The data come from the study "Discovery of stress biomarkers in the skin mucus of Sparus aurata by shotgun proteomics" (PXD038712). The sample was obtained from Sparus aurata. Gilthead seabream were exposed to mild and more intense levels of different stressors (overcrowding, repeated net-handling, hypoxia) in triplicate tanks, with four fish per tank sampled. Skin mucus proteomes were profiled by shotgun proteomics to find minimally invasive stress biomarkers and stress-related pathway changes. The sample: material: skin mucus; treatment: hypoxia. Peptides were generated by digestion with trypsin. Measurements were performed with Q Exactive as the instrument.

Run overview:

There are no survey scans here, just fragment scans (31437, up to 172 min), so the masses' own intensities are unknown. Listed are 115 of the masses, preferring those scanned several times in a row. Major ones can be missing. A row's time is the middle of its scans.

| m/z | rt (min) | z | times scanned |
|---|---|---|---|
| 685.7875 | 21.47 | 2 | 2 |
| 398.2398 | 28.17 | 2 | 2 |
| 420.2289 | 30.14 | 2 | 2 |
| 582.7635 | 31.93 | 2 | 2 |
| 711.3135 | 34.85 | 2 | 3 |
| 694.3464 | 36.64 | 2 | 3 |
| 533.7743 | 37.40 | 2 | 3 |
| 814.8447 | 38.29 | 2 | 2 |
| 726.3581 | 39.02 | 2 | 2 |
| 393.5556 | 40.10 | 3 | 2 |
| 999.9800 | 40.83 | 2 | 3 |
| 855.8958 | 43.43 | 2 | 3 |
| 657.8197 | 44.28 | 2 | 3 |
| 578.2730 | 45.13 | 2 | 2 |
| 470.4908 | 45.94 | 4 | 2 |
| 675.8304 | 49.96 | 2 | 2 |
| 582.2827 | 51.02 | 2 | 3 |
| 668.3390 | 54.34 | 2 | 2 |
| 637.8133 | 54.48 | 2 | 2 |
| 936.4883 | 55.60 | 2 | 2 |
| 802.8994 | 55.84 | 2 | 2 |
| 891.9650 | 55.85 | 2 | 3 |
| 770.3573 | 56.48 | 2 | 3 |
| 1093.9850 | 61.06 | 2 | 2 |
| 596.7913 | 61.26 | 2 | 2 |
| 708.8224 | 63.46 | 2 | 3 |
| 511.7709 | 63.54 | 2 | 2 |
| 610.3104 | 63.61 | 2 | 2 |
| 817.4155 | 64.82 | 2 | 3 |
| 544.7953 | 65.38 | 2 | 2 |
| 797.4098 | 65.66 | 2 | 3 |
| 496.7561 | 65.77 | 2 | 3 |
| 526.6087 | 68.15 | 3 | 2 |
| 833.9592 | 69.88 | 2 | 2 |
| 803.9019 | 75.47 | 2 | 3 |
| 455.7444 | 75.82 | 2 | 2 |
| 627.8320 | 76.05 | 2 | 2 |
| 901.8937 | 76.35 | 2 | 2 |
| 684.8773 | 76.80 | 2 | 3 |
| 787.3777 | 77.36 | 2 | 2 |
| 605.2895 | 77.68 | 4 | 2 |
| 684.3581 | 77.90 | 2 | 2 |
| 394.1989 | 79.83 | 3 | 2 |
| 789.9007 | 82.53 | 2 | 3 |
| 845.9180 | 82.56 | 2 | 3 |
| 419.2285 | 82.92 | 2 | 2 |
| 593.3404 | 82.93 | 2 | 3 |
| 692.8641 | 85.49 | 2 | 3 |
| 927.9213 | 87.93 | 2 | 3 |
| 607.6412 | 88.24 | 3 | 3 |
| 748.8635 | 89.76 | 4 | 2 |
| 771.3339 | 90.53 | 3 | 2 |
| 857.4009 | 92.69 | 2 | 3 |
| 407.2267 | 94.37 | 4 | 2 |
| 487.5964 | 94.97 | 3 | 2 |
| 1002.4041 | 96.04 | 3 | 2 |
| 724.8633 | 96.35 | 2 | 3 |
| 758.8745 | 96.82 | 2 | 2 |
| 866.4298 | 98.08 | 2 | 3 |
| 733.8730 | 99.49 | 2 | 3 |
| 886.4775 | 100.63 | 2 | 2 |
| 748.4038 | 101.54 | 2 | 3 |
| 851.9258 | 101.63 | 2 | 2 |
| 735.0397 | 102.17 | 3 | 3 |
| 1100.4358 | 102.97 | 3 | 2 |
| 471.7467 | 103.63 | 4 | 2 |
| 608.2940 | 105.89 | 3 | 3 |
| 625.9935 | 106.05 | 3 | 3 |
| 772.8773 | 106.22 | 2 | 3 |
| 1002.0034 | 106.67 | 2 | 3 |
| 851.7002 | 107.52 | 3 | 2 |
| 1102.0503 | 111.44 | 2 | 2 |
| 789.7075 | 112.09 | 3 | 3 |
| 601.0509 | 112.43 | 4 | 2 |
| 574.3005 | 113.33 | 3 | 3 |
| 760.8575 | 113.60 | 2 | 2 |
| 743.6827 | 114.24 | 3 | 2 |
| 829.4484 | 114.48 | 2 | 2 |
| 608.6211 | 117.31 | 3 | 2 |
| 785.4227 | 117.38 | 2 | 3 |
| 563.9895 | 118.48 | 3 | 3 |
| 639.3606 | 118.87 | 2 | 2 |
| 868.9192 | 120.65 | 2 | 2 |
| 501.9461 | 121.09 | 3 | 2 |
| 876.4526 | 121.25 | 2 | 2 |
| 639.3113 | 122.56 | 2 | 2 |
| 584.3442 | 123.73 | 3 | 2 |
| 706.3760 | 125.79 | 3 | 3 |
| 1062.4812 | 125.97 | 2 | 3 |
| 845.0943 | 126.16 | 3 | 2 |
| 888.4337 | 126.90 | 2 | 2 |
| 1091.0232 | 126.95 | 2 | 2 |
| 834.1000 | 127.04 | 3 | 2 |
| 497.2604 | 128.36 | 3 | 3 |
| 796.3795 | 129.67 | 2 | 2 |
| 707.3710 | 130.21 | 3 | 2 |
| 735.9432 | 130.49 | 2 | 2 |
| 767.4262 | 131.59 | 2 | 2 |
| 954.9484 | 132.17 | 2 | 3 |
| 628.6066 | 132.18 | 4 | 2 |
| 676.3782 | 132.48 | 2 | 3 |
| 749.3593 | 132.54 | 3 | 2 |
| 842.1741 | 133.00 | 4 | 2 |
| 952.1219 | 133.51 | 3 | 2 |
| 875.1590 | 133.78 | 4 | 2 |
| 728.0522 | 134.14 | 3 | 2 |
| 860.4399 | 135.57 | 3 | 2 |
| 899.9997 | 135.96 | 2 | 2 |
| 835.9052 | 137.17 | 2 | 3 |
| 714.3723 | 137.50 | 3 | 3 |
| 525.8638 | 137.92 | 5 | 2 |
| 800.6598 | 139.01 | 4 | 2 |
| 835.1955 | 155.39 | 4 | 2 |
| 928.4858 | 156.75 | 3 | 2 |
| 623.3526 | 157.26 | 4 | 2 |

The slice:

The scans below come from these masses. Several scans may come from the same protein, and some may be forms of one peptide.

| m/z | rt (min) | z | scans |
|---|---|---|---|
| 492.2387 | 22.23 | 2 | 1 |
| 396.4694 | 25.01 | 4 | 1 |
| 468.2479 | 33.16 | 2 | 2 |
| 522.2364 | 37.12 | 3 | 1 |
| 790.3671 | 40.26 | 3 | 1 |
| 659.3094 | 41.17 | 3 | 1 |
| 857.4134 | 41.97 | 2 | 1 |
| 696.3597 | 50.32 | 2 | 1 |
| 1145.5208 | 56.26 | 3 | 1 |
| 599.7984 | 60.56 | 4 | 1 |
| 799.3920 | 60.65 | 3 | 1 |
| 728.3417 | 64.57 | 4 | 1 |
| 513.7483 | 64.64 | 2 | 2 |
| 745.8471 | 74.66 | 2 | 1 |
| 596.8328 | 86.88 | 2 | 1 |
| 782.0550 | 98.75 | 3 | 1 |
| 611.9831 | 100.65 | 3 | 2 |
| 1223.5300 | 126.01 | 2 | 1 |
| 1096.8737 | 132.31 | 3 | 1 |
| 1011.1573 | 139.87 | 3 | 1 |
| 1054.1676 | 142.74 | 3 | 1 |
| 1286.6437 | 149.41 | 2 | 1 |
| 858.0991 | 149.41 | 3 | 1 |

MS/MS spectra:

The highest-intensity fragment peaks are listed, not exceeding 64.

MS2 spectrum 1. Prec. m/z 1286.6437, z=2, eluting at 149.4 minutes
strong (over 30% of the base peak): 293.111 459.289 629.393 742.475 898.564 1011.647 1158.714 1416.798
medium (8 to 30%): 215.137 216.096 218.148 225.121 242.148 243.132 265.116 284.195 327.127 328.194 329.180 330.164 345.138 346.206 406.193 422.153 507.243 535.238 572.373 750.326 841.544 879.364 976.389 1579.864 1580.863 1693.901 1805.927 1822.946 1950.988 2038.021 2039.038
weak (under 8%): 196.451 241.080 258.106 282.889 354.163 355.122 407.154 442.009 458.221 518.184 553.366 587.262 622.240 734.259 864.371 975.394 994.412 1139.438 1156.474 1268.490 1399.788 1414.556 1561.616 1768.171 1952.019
Peptide: YELESQENYEEFLGVIGLLQAK
Probability correct: 0.99
Annotation:
215.137 → internal-EL-CO
216.096 → internal-SQ
218.148 → y2
225.121 → internal-EL-H2O
242.148 → internal-LQ
243.132 → internal-EL
258.106 → internal-QE
265.116 → a2
284.195 → internal-IGL
293.111 → b2
327.127 → internal-ESQ-H2O
328.194 → y3-H2O
329.180 → y3-NH3
330.164 → internal-LES
345.138 → internal-ESQ
346.206 → y3
406.193 → b3
407.154 → internal-ENY
422.153 → internal-YEE
458.221 → internal-LESQ
459.289 → y4
507.243 → a4
535.238 → b4
572.373 → y5
629.393 → y6
742.475 → y7
750.326 → b6
841.544 → y8
879.364 → b7
898.564 → y9
975.394 → b8-H2O
976.389 → b8-NH3
1011.647 → y10
1139.438 → b9-NH3
1156.474 → b9
1158.714 → y11
1268.490 → b10-NH3
1414.556 → b11
1416.798 → y13
1561.616 → b12
1579.864 → y14
1580.863 → y14+i
1693.901 → y15
1805.927 → y16-NH3
1822.946 → y16
1950.988 → y17
2038.021 → y18
2039.038 → y18+i

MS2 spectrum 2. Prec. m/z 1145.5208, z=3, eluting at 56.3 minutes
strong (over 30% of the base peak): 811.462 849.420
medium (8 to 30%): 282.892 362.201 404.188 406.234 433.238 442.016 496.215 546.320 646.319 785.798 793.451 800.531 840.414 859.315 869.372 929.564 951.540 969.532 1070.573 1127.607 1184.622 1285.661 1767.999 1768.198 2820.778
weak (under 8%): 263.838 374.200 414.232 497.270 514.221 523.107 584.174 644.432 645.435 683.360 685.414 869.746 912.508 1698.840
Peptide: TSGGVLSSSSNNDENNSSPGSGNTGGTGTPPAIASQK
Probability correct: 0.90
Annotation:
362.201 → y3
406.234 → y8²⁺
433.238 → y4
497.270 → b6-H2O
514.221 → internal-PGSGNT
546.320 → y5
793.451 → y8-H2O
811.462 → y8
840.414 → y19-H2O²⁺
849.420 → y19²⁺
912.508 → y9
969.532 → y10
1070.573 → y11
1127.607 → y12
1184.622 → y13
1285.661 → y14

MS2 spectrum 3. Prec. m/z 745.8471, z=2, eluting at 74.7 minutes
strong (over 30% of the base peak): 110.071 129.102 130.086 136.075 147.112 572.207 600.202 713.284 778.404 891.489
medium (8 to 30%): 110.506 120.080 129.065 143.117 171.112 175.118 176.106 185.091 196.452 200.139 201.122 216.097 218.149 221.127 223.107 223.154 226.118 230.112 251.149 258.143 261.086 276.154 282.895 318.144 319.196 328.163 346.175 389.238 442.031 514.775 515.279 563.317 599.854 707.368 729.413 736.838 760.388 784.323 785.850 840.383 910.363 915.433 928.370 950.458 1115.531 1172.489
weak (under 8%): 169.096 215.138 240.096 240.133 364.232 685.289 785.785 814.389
Peptide: none found

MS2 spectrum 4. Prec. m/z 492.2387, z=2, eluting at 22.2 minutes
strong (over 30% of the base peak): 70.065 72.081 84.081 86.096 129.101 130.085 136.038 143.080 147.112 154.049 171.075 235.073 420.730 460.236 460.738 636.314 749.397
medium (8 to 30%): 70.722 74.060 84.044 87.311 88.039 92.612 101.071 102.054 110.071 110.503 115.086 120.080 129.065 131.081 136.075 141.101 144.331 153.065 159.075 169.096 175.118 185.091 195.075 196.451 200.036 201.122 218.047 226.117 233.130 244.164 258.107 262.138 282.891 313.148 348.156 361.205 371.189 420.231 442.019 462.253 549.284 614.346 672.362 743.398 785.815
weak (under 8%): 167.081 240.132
Peptide: SM(+15.99)LSSTVDK
Probability correct: 0.99
Annotation:
72.081 → imm(V)
74.060 → imm(T)
84.081 → imm(K-NH3)
86.096 → imm(L/I)
88.039 → imm(D)
129.101 → y1-H2O
130.085 → y1-NH3
147.112 → y1
171.075 → b2-CH4SO
235.073 → b2
262.138 → y2
348.156 → b3
361.205 → y3
371.189 → b4-CH4SO
460.236 → parent-CH4SO²⁺
460.738 → parent-CH4SO²⁺+i
462.253 → y4
549.284 → y5
636.314 → y6
749.397 → y7

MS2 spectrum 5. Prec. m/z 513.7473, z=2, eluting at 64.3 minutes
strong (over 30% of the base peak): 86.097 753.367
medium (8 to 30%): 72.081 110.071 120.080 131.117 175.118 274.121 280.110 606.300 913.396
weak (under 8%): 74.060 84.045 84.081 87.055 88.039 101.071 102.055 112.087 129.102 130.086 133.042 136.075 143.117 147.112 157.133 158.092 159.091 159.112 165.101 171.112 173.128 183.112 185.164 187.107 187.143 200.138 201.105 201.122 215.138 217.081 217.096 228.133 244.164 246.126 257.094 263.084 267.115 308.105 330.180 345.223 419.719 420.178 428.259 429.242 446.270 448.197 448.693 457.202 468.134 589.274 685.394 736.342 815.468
Peptide: IC(+57.02)FC(+57.02)TGIR
Probability correct: 0.99
Annotation:
74.060 → imm(T)
86.097 → imm(L/I)
112.087 → imm(R-NH3)
120.080 → imm(F)
133.042 → imm(C(cam))
143.117 → internal-GI-CO
158.092 → y1-NH3
171.112 → internal-GI
175.118 → y1
246.126 → a2
274.121 → b2
280.110 → internal-C(+57.02)F-CO
308.105 → internal-C(+57.02)F
345.223 → y3
428.259 → y4-H2O
429.242 → y4-NH3
446.270 → y4
448.197 → y7-H2O²⁺
448.693 → y7-NH3²⁺
457.202 → y7²⁺
468.134 → internal-C(+57.02)FC(+57.02)
589.274 → y5-NH3
606.300 → y5
736.342 → y6-NH3
753.367 → y6
913.396 → y7

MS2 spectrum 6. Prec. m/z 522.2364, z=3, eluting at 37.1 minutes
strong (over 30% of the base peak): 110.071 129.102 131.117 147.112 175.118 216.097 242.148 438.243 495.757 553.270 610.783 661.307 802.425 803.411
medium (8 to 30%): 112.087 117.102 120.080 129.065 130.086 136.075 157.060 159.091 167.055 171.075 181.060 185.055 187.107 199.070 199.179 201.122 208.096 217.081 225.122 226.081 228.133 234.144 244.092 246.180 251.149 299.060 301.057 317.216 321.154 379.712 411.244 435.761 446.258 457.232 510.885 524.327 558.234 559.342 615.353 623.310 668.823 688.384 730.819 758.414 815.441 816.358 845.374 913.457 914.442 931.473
Peptide: NETDDDGWTTVRR
Probability correct: 0.99
Annotation:
112.087 → imm(R-NH3)
159.091 → imm(W)
175.118 → y1
216.097 → a2
226.081 → b2-H2O
244.092 → b2
438.243 → y7²⁺
495.757 → y8²⁺
553.270 → y9²⁺
610.783 → y10²⁺
615.353 → y5-NH3
661.307 → y11²⁺

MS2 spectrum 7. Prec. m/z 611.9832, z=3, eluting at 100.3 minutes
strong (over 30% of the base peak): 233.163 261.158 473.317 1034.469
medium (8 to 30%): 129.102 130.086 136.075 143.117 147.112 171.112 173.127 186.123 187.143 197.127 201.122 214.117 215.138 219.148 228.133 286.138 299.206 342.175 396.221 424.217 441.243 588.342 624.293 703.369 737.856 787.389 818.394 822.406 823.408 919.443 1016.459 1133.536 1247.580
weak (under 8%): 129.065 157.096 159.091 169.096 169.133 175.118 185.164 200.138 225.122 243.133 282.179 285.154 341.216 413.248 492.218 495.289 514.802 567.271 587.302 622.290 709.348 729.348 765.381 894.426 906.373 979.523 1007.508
Peptide: LFVGGLNVDTDDDGLRK
Probability correct: 0.99
Annotation:
129.102 → y1-H2O
130.086 → y1-NH3
143.117 → internal-GL-CO
147.112 → y1
157.096 → internal-VG
171.112 → internal-GL
186.123 → internal-NV-CO
200.138 → y3-NH3²⁺
214.117 → internal-NV
228.133 → internal-LN
233.163 → a2
261.158 → b2
285.154 → internal-GLN
286.138 → internal-DGL
342.175 → internal-GGLN
473.317 → y4
567.271 → y10²⁺
588.342 → y5
624.293 → y11²⁺
703.369 → y6
709.348 → y13²⁺
729.348 → y14-NH3²⁺
737.856 → y14²⁺
787.389 → y15²⁺
818.394 → y7
919.443 → y8
1016.459 → y9-H2O
1034.469 → y9
1133.536 → y10
1247.580 → y11

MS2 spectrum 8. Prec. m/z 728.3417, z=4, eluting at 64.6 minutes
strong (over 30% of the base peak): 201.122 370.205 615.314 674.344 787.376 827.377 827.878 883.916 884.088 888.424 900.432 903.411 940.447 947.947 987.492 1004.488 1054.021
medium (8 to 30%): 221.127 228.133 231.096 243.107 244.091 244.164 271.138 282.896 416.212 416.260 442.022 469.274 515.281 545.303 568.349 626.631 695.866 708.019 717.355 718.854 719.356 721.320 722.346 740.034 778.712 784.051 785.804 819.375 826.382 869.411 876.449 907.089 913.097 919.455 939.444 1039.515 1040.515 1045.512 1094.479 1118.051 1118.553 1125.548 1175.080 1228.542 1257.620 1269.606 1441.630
Peptide: SSSDGQNQVLQIGRPHSTDNDEELQR
Probability correct: 0.90
Annotation:
244.091 → b3-H2O
416.260 → y3
469.274 → internal-QVLQ
545.303 → y4
674.344 → y5
827.377 → y14²⁺
827.878 → y14²⁺+i
883.916 → y15²⁺
903.411 → y7
939.444 → y16-NH3²⁺
947.947 → y16²⁺
1004.488 → b19²⁺
1045.512 → y18-NH3²⁺
1054.021 → y18²⁺
1118.051 → y19²⁺
1118.553 → y19²⁺+i
1175.080 → y20²⁺
1257.620 → b12

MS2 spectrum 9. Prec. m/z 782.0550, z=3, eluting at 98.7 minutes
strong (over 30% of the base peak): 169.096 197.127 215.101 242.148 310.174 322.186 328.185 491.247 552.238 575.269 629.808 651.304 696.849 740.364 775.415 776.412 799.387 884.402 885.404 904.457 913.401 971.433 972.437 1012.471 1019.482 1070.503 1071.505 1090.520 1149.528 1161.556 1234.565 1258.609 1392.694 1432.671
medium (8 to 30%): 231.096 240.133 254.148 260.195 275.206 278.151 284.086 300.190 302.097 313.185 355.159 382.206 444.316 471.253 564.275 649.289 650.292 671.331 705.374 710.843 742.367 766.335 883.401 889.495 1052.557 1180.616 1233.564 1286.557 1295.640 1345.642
Peptide: AAVASAAEAGISSPAADESEDALLK
Probability correct: 0.99
Annotation:
240.133 → internal-PAA
242.148 → b3
260.195 → y2
313.185 → b4
355.159 → internal-PAAD
382.206 → b5-H2O
444.316 → y4
471.253 → b6
629.808 → y12²⁺
671.331 → b8
742.367 → b9
775.415 → y7
799.387 → b10
904.457 → y8
1019.482 → y9
1090.520 → y10
1161.556 → y11
1258.609 → y12
1345.642 → y13
1432.671 → y14

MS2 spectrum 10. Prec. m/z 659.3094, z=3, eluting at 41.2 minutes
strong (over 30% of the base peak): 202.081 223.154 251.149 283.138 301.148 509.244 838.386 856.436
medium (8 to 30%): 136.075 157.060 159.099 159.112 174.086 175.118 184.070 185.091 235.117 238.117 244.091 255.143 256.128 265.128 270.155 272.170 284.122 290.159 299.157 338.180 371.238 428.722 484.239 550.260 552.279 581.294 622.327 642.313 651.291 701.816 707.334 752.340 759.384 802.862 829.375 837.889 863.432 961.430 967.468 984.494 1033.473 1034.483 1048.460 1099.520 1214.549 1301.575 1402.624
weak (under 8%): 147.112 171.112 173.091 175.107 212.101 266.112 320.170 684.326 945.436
Peptide: NSVATTTSDDQPHIGNYR
Probability correct: 0.99
Annotation:
136.075 → imm(Y)
171.112 → internal-VA
173.091 → internal-AT
174.086 → a2
175.118 → y1
184.070 → b2-H2O
202.081 → b2
223.154 → internal-HI-CO
235.117 → internal-PH
244.091 → internal-DQ
251.149 → internal-HI
283.138 → b3-H2O
284.122 → b3-NH3
301.148 → b3
320.170 → y2-H2O
338.180 → y2
428.722 → y7²⁺
484.239 → y8-NH3²⁺
509.244 → y4
550.260 → y9²⁺
622.327 → y5
651.291 → y11²⁺
701.816 → y12²⁺
752.340 → y13²⁺
759.384 → y6
802.862 → y14²⁺
829.375 → y15-H2O²⁺
838.386 → y15²⁺
856.436 → y7
967.468 → y8-NH3
984.494 → y8
1099.520 → y9
1214.549 → y10
1301.575 → y11
1402.624 → y12

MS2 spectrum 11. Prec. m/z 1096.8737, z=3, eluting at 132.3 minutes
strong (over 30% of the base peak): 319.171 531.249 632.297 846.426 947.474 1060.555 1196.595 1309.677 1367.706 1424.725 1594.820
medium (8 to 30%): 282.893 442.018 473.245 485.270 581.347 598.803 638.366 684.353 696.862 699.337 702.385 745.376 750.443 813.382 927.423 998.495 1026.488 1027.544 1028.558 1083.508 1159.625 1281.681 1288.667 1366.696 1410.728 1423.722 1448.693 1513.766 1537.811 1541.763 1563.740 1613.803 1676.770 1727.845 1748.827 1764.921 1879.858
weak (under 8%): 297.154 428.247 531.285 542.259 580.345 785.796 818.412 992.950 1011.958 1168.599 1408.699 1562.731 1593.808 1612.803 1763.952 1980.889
Peptide: TRTNPENNVGLITMANNC(+57.02)EVLTTLTPDSGR
Probability correct: 0.99
Annotation:
319.171 → y3
473.245 → b4
531.249 → y5
542.259 → b10²⁺
598.803 → b11²⁺
632.297 → y6
696.862 → b13-H2O²⁺
699.337 → b6
745.376 → y7
813.382 → b7
846.426 → y8
927.423 → b8
947.474 → y9
998.495 → a9
1026.488 → b9
1060.555 → y10
1083.508 → b10
1159.625 → y11
1168.599 → a11
1196.595 → b11
1281.681 → a12
1288.667 → y12
1309.677 → b12
1410.728 → b13
1448.693 → y13
1513.766 → a14
1541.763 → b14
1562.731 → y14
1563.740 → y14+i
1612.803 → b15
1613.803 → b15+i
1676.770 → y15
Probably mixed in: GLSGIGLGLGPGGQPIDATQLNR/2 at m/z 1096.10, with b5 428.247, b6 485.270, y6 702.385, y9 1027.544, y13 1366.696, y14 1423.722

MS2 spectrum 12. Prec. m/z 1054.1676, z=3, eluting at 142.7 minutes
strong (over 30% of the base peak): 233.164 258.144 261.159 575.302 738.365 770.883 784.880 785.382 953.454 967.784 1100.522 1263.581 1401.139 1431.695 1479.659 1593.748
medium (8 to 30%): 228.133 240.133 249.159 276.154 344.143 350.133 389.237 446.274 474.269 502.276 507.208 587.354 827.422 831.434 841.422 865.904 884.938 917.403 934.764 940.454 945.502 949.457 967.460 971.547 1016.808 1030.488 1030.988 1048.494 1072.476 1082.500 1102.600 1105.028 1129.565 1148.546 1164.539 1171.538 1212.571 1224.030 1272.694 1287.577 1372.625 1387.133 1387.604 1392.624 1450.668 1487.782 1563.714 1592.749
Peptide: IFVGGLKDDIEEDHLSEYFSQYGEIEK
Probability correct: 0.99
Annotation:
228.133 → internal-GGL
233.164 → a2
258.144 → y2-H2O
261.159 → b2
276.154 → y2
344.143 → internal-DDI
350.133 → internal-YGE
389.237 → y3
446.274 → a5
474.269 → b5
575.302 → y5
587.354 → b6
738.365 → y6
784.880 → b14²⁺
785.382 → b14²⁺+i
841.422 → b15²⁺
884.938 → b16²⁺
940.454 → b17-H2O²⁺
945.502 → b9
949.457 → b17²⁺
953.454 → y8
1030.988 → b18²⁺
1048.494 → parent-NH3³⁺
1082.500 → y9-H2O
1100.522 → y9
1263.581 → y10
1287.577 → y21²⁺
1372.625 → y23²⁺
1392.624 → y11
1401.139 → y24²⁺
1431.695 → b13
1450.668 → y25²⁺
1479.659 → y12
1592.749 → y13
1593.748 → y13+i

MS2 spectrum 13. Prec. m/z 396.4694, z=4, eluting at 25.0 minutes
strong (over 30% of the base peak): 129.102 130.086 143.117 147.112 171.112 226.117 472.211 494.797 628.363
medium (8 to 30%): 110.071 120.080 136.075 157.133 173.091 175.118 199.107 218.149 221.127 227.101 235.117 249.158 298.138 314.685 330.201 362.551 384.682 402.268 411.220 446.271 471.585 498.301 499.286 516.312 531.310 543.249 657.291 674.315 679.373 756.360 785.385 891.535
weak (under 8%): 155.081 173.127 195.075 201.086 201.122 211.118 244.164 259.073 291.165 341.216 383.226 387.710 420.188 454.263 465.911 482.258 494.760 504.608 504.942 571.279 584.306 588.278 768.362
Peptide: AVAREDANKPEALAK
Probability correct: 0.99
Annotation:
129.102 → y1-H2O
130.086 → y1-NH3
143.117 → a2
147.112 → y1
171.112 → b2
201.122 → y2-NH3
218.149 → y2
298.138 → internal-PEA
314.685 → y6²⁺
402.268 → y4
411.220 → internal-PEAL
471.585 → y13³⁺
472.211 → internal-ARED
482.258 → internal-PEALA
504.608 → y14³⁺
504.942 → y14³⁺+i
531.310 → y5
584.306 → y11-H2O²⁺
628.363 → y6

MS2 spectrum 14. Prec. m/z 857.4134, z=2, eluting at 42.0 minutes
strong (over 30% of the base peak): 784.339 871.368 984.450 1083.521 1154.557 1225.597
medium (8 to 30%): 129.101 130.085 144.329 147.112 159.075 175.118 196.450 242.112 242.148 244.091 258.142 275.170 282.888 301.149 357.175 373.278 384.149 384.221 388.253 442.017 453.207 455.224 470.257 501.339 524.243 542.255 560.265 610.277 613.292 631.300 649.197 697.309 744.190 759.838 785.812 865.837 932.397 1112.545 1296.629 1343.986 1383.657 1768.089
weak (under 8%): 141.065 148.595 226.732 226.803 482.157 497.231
Peptide: ASTASAAAVLSSSSSSSSR
Probability correct: 0.99
Annotation:
141.065 → b2-H2O
159.075 → b2
175.118 → y1
242.112 → b3-H2O
242.148 → internal-AAV
301.149 → internal-ASAA
542.255 → b7-H2O
560.265 → b7
610.277 → y6
613.292 → b8-H2O
631.300 → b8
697.309 → y7
784.339 → y8
871.368 → y9
984.450 → y10
1083.521 → y11
1154.557 → y12
1225.597 → y13
1296.629 → y14
1383.657 → y15

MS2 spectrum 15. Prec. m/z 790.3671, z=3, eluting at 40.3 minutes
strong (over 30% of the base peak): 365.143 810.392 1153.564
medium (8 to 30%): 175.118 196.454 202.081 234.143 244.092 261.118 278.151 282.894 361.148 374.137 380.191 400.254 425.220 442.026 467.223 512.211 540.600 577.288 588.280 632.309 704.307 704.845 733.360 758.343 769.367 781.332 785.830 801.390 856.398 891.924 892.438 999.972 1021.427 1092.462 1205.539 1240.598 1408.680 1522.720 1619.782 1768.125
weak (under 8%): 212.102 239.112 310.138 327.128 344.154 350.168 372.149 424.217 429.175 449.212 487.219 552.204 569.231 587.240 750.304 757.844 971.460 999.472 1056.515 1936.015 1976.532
Peptide: DQQGSAYPGGPASPSLSHGNSQAR
Probability correct: 0.99
Annotation:
175.118 → y1
202.081 → internal-NS
212.102 → internal-PGG
244.092 → b2
344.154 → a3
372.149 → b3
380.191 → internal-PGGPA
429.175 → b4
467.223 → internal-PGGPAS
569.231 → b6-H2O
577.288 → y11²⁺
587.240 → b6
632.309 → y6
704.845 → y14²⁺
733.360 → y15²⁺
750.304 → b7
769.367 → y7
801.390 → y17-H2O²⁺
810.392 → y17²⁺
856.398 → y8
891.924 → y18²⁺
999.472 → y21²⁺
999.972 → y21²⁺+i
1056.515 → y10
1153.564 → y11
1240.598 → y12
1408.680 → y14
1522.720 → y16
1619.782 → y17

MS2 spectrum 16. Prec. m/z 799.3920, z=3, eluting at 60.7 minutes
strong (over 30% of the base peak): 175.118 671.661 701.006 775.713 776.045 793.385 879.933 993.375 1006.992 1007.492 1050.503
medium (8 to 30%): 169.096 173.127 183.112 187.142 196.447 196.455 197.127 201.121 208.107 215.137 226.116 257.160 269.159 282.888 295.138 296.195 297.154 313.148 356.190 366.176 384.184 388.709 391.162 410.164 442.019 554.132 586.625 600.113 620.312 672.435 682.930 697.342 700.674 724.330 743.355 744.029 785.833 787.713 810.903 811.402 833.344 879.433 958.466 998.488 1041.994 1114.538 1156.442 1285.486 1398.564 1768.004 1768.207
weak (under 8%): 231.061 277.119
Peptide: APGASPSAHNISSAAVSDRPNFSR
Probability correct: 0.90
Annotation:
169.096 → b2
175.118 → y1
208.107 → b3-H2O
226.116 → b3
269.159 → a4
297.154 → b4
313.148 → internal-PGAS
356.190 → a5
366.176 → b5-H2O
384.184 → b5
388.709 → y6²⁺
620.312 → y5
697.342 → y13²⁺
743.355 → y22³⁺
775.713 → y23³⁺
776.045 → y23³⁺+i
793.385 → parent-H2O³⁺
810.903 → y15²⁺
811.402 → y15²⁺+i
879.433 → y16²⁺
879.933 → y16²⁺+i
958.466 → y18²⁺
998.488 → y19-NH3²⁺
1006.992 → y19²⁺
1007.492 → y19²⁺+i
1041.994 → y20-NH3²⁺
1050.503 → y20²⁺
1114.538 → y22²⁺

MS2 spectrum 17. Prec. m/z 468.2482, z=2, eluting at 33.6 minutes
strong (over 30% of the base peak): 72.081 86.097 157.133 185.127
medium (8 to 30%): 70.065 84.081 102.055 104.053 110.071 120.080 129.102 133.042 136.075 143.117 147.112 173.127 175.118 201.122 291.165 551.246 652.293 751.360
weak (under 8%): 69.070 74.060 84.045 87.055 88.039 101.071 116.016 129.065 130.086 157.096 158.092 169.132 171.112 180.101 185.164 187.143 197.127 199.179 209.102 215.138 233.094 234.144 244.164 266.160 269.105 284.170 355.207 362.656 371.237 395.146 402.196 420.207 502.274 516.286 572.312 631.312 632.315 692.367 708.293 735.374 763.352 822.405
Peptide: ALVTMEGSK
Probability correct: 0.99
Annotation:
72.081 → imm(V)
74.060 → imm(T)
84.045 → imm(E-H2O)
84.081 → imm(K-NH3)
86.097 → imm(L/I)
102.055 → imm(E)
104.053 → imm(M)
129.102 → y1-H2O
130.086 → y1-NH3
147.112 → y1
157.133 → a2
173.127 → internal-VT-CO
185.127 → b2
201.122 → internal-VT
233.094 → internal-TM
234.144 → y2
291.165 → y3
402.196 → y4-H2O
420.207 → y4
516.286 → b5
551.246 → y5
652.293 → y6
751.360 → y7
Probably mixed in: C(+57.02)PHMSC(+57.02)EFAHK/3 at m/z 468.53, with y2 284.170, y3 355.207, b3 395.146, y4 502.274, y5 631.312

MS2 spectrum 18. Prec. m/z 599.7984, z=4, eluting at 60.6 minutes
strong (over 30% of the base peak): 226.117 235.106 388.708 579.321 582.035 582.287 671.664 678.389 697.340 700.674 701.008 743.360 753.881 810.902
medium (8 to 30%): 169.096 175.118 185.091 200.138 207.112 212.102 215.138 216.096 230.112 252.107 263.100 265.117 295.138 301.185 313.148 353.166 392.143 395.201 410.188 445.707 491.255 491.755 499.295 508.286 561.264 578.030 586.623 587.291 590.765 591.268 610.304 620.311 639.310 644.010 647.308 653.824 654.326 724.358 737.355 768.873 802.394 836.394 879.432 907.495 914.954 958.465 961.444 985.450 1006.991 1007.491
Same neutral mass as scan 16, at another charge and at about the same time. Recurring here: that scan's y5, y6²⁺, y13²⁺, y15²⁺, y16²⁺, y18²⁺, y19²⁺ and y22³⁺.
Peptide: APGASPSAHNISSAAVSDRPNFSR
Probability correct: 0.99
Annotation:
169.096 → b2
175.118 → y1
185.091 → internal-SP
207.112 → internal-FS-CO
212.102 → internal-PN
216.096 → internal-GAS
226.117 → b3
230.112 → internal-SAA
235.106 → internal-FS
252.107 → internal-HN
313.148 → internal-PGAS
388.708 → y6²⁺
445.707 → b10²⁺
582.035 → y23⁴⁺
582.287 → y23⁴⁺+i
586.623 → y16³⁺
610.304 → y11²⁺
620.311 → y5
639.310 → b8
653.824 → y12²⁺
654.326 → y12²⁺+i
671.664 → y19³⁺
697.340 → y13²⁺
700.674 → y20³⁺
701.008 → y20³⁺+i
724.358 → y21³⁺
743.360 → y22³⁺
753.881 → y14²⁺
802.394 → y15-NH3²⁺
810.902 → y15²⁺
879.432 → y16²⁺
914.954 → y17²⁺
958.465 → y18²⁺
961.444 → y8-NH3
1006.991 → y19²⁺
1007.491 → y19²⁺+i
Probably mixed in: EYTQVALYGR/2 at m/z 600.31, with y3 395.201, y4 508.286, y5 579.321, y6 678.389, y8 907.495

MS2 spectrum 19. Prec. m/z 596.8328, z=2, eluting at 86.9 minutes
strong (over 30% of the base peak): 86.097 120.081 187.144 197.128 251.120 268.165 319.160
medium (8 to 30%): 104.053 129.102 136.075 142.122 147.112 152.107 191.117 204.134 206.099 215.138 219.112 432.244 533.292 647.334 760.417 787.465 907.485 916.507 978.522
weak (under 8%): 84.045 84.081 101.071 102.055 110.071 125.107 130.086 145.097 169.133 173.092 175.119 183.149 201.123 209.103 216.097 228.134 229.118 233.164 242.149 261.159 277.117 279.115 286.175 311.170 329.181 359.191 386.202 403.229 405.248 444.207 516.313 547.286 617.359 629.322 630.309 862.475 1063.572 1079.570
Peptide: LTAFINTLN(+0.98)GK
Probability correct: 0.99
Annotation:
84.081 → imm(K-NH3)
86.097 → imm(L/I)
120.081 → imm(F)
129.102 → y1-H2O
130.086 → y1-NH3
145.097 → internal-TA-CO
147.112 → y1
173.092 → internal-TA
187.144 → a2
191.117 → internal-AF-CO
197.128 → b2-H2O
201.123 → internal-LN(+0.98)-CO
204.134 → y2
215.138 → b2
216.097 → internal-NT
219.112 → internal-AF
228.134 → internal-IN
229.118 → internal-LN(+0.98)
233.164 → internal-FI-CO
261.159 → internal-FI
268.165 → b3-H2O
286.175 → b3
311.170 → internal-INT-H2O
319.160 → y3
329.181 → internal-INT
432.244 → y4
444.207 → internal-NTLN(+0.98)
533.292 → y5
629.322 → y6-H2O
630.309 → y6-NH3
647.334 → y6
760.417 → y7
907.485 → y8
978.522 → y9
1079.570 → y10

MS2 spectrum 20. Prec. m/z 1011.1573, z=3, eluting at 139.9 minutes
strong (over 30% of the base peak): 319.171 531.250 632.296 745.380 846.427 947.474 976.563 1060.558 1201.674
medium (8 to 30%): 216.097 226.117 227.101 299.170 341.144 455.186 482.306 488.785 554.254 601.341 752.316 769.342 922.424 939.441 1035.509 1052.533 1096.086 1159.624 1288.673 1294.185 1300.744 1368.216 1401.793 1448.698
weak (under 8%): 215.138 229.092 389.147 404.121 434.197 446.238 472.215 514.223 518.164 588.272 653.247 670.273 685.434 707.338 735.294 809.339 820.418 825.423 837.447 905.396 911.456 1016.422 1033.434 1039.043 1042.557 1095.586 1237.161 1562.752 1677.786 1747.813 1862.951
Relative to scan 11, this peptide measures about 257.15 Da lighter. Recurring here: that scan's y7, y8, y9, y10, y11, y12, y13 and y14. Shifted by that mass: scan 11's b4 to 216.097 (b2 here), b8 to 670.273 (b6 here), b9 to 769.342 (b7 here), b11 to 939.441 (b9 here), b12 to 1052.533 (b10 here).
Peptide: TNPENNVGLITMANNC(+57.02)EVLTTLTPDSGR
Probability correct: 0.99
Annotation:
215.138 → internal-IT
216.097 → b2
227.101 → internal-PE
229.092 → internal-NN
319.171 → y3
341.144 → internal-NPE
389.147 → internal-C(+57.02)EV
404.121 → internal-NC(+57.02)E
434.197 → y4
455.186 → internal-NPEN
514.223 → y5-NH3
518.164 → internal-NNC(+57.02)E
531.250 → y5
554.254 → internal-PENNV
632.296 → y6
653.247 → b6-NH3
670.273 → b6
745.380 → y7
752.316 → b7-NH3
769.342 → b7
809.339 → b8-NH3
846.427 → y8
911.456 → a9
922.424 → b9-NH3
939.441 → b9
947.474 → y9
1035.509 → b10-NH3
1042.557 → y10-H2O
1052.533 → b10
1060.558 → y10
1159.624 → y11
1288.673 → y12
1448.698 → y13
1562.752 → y14
1747.813 → y16
Probably mixed in: VAQFGGPSVLTLC(+57.02)SDVTVPQPGHGQVLIR/3 at m/z 1011.54, with b3 299.170, b4 446.238, y6 685.434, y9 976.563, y11 1201.674, y12 1300.744, y13 1401.793, y17 1862.951

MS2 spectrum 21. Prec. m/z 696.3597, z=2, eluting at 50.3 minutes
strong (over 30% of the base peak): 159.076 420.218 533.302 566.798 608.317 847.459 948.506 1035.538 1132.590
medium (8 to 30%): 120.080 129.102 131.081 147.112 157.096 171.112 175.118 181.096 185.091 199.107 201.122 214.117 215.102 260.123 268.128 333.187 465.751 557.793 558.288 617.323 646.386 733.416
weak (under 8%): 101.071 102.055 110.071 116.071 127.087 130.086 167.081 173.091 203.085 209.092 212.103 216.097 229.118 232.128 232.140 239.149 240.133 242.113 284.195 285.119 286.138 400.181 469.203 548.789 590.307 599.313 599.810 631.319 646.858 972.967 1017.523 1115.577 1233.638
Peptide: SATPSTNSILSTGR
Probability correct: 0.99
Annotation:
131.081 → a2
157.096 → internal-PS-CO
159.076 → b2
167.081 → internal-PS-H2O
171.112 → internal-TP-CO
173.091 → internal-AT
175.118 → y1
181.096 → internal-TP-H2O
185.091 → internal-PS
199.107 → internal-TP
201.122 → internal-SI
216.097 → internal-TN
232.128 → a3
232.140 → y2
242.113 → b3-H2O
260.123 → b3
268.128 → internal-TPS-H2O
286.138 → internal-TPS
333.187 → y3
400.181 → internal-PSTN
420.218 → y4
465.751 → y9-H2O²⁺
533.302 → y5
557.793 → y11-H2O²⁺
558.288 → y11-NH3²⁺
566.798 → y11²⁺
608.317 → y12-H2O²⁺
617.323 → y12²⁺
646.386 → y6
733.416 → y7
847.459 → y8
948.506 → y9
1017.523 → y10-H2O
1035.538 → y10
1132.590 → y11
1233.638 → y12

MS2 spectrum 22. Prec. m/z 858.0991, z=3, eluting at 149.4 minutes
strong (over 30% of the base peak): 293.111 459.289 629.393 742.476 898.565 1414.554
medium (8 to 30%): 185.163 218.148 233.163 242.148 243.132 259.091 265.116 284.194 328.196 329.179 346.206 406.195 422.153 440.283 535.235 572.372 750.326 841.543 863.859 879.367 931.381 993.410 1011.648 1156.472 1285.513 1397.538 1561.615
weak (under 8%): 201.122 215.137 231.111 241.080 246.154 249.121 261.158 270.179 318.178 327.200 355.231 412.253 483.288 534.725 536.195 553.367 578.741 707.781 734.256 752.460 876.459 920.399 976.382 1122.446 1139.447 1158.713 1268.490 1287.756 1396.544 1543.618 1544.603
Same neutral mass as scan 1, in a different charge state and at about the same time. Recurring here: scan 1's y4, y5, y6, y7, y8, y9, y10 and y11.
Peptide: YELESQENYEEFLGVIGLLQAK
Probability correct: 0.99
Annotation:
201.122 → y2-NH3
215.137 → internal-EL-CO
218.148 → y2
233.163 → internal-FL-CO
241.080 → internal-EE-H2O
242.148 → internal-LQ
243.132 → internal-EL
259.091 → internal-EE
261.158 → internal-FL
265.116 → a2
270.179 → internal-LGV
284.194 → internal-IGL
293.111 → b2
318.178 → internal-FLG
327.200 → internal-GVIG
328.196 → y3-H2O
329.179 → y3-NH3
346.206 → y3
355.231 → internal-LLQ
406.195 → b3
412.253 → internal-GLLQ
422.153 → internal-YEE
459.289 → y4
535.235 → b4
536.195 → internal-ENYE
572.372 → y5
629.393 → y6
742.476 → y7
750.326 → b6
841.543 → y8
879.367 → b7
898.565 → y9
976.382 → b8-NH3
993.410 → b8
1011.648 → y10
1139.447 → b9-NH3
1156.472 → b9
1158.713 → y11
1268.490 → b10-NH3
1285.513 → b10
1287.756 → y12
1396.544 → b11-H2O
1397.538 → b11-NH3
1414.554 → b11
1543.618 → b12-H2O
1544.603 → b12-NH3
1561.615 → b12

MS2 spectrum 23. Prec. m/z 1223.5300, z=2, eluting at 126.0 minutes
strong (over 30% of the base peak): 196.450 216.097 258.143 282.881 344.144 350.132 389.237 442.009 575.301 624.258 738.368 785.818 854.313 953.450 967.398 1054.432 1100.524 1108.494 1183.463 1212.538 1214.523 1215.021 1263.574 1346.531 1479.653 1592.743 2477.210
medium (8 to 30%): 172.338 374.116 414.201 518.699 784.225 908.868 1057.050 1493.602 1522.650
Relative to scan 12, this peptide measures about 714.44 Da lighter. The peaks in common include scan 12's y3, y5, y6, y8, y9, y10, y12 and y13.
Peptide: DDIEEDHLSEYFSQYGEIEK
Probability correct: 0.99
Annotation:
216.097 → internal-SQ
258.143 → y2-H2O
344.144 → b3
350.132 → internal-YGE
374.116 → internal-EED
389.237 → y3
575.301 → y5
738.368 → y6
854.313 → b7
953.450 → y8
967.398 → b8
1054.432 → b9
1100.524 → y9
1108.494 → y18²⁺
1183.463 → b10
1214.523 → parent-H2O²⁺
1215.021 → parent-NH3²⁺
1263.574 → y10
1346.531 → b11
1479.653 → y12
1493.602 → b12
1592.743 → y13

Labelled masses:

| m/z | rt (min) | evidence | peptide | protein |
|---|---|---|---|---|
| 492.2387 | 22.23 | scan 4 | SM(+15.99)LSSTVDK | MARK2 |
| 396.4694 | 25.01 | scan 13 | AVAREDANKPEALAK | HNRNPA0 |
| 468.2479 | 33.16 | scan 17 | ALVTMEGSK | FABP6 |
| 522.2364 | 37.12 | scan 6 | NETDDDGWTTVRR | EIF3A |
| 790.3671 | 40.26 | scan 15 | DQQGSAYPGGPASPSLSHGNSQAR | MARK2 |
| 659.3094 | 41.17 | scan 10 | NSVATTTSDDQPHIGNYR | MARK2 |
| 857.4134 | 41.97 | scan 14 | ASTASAAAVLSSSSSSSSR | MARK2 |
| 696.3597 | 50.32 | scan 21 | SATPSTNSILSTGR | MARK2 |
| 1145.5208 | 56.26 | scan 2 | TSGGVLSSSSNNDENNSSPGSGNTGGTGTPPAIASQK | MARK2 |
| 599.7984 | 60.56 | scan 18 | APGASPSAHNISSAAVSDRPNFSR | MARK2 |
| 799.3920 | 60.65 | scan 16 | APGASPSAHNISSAAVSDRPNFSR | MARK2 |
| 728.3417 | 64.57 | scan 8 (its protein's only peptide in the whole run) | SSSDGQNQVLQIGRPHSTDNDEELQR | TAB1 (rests on one peptide) |
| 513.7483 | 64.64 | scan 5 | IC(+57.02)FC(+57.02)TGIR | PSMD4 |
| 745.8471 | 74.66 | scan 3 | unknown | - |
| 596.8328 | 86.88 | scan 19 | LTAFINTLN(+0.98)GK | PSMD4 |
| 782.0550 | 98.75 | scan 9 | AAVASAAEAGISSPAADESEDALLK | PSMD4 |
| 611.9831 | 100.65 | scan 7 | LFVGGLNVDTDDDGLRK | HNRNPA0 |
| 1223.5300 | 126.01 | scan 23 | DDIEEDHLSEYFSQYGEIEK | HNRNPA0 |
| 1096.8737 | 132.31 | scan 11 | TRTNPENNVGLITMANNC(+57.02)EVLTTLTPDSGR | a variant or close relative of PSMD4 |
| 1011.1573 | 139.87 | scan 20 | TNPENNVGLITMANNC(+57.02)EVLTTLTPDSGR | a variant or close relative of PSMD4 |
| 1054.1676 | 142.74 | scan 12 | IFVGGLKDDIEEDHLSEYFSQYGEIEK | HNRNPA0 |
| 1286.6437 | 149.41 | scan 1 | YELESQENYEEFLGVIGLLQAK | FABP6 |
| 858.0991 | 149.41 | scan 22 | YELESQENYEEFLGVIGLLQAK | FABP6 |

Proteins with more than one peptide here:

- Scans 1, 17 and 22: 2 peptides of Fatty acid binding protein 6 (FABP6, A0A671UIH7). These scans cover residues 7-28 and 77-85 of its 125 residues.
- Scans 2, 4, 10, 14, 15, 16, 18 and 21: 7 peptides of MAP/microtubule affinity-regulating kinase 3 (MARK2, A0A671TNB3). These scans cover residues 32-49, 451-464, 494-512, 542-565, 583-606, 639-647 and 651-687 of its 790 residues.
- Scans 5, 9, 11, 19 and 20: 5 peptides of 26S proteasome non-ATPase regulatory subunit 4 (PSMD4, A0A2R2YUM6) or of its close relatives.
- Scans 7, 12, 13 and 23: 4 peptides of Heterogeneous nuclear ribonucleoprotein A0 (HNRNPA0, A0A671YDI5). These scans cover residues 8-24, 81-95 and 99-125 of its 194 residues.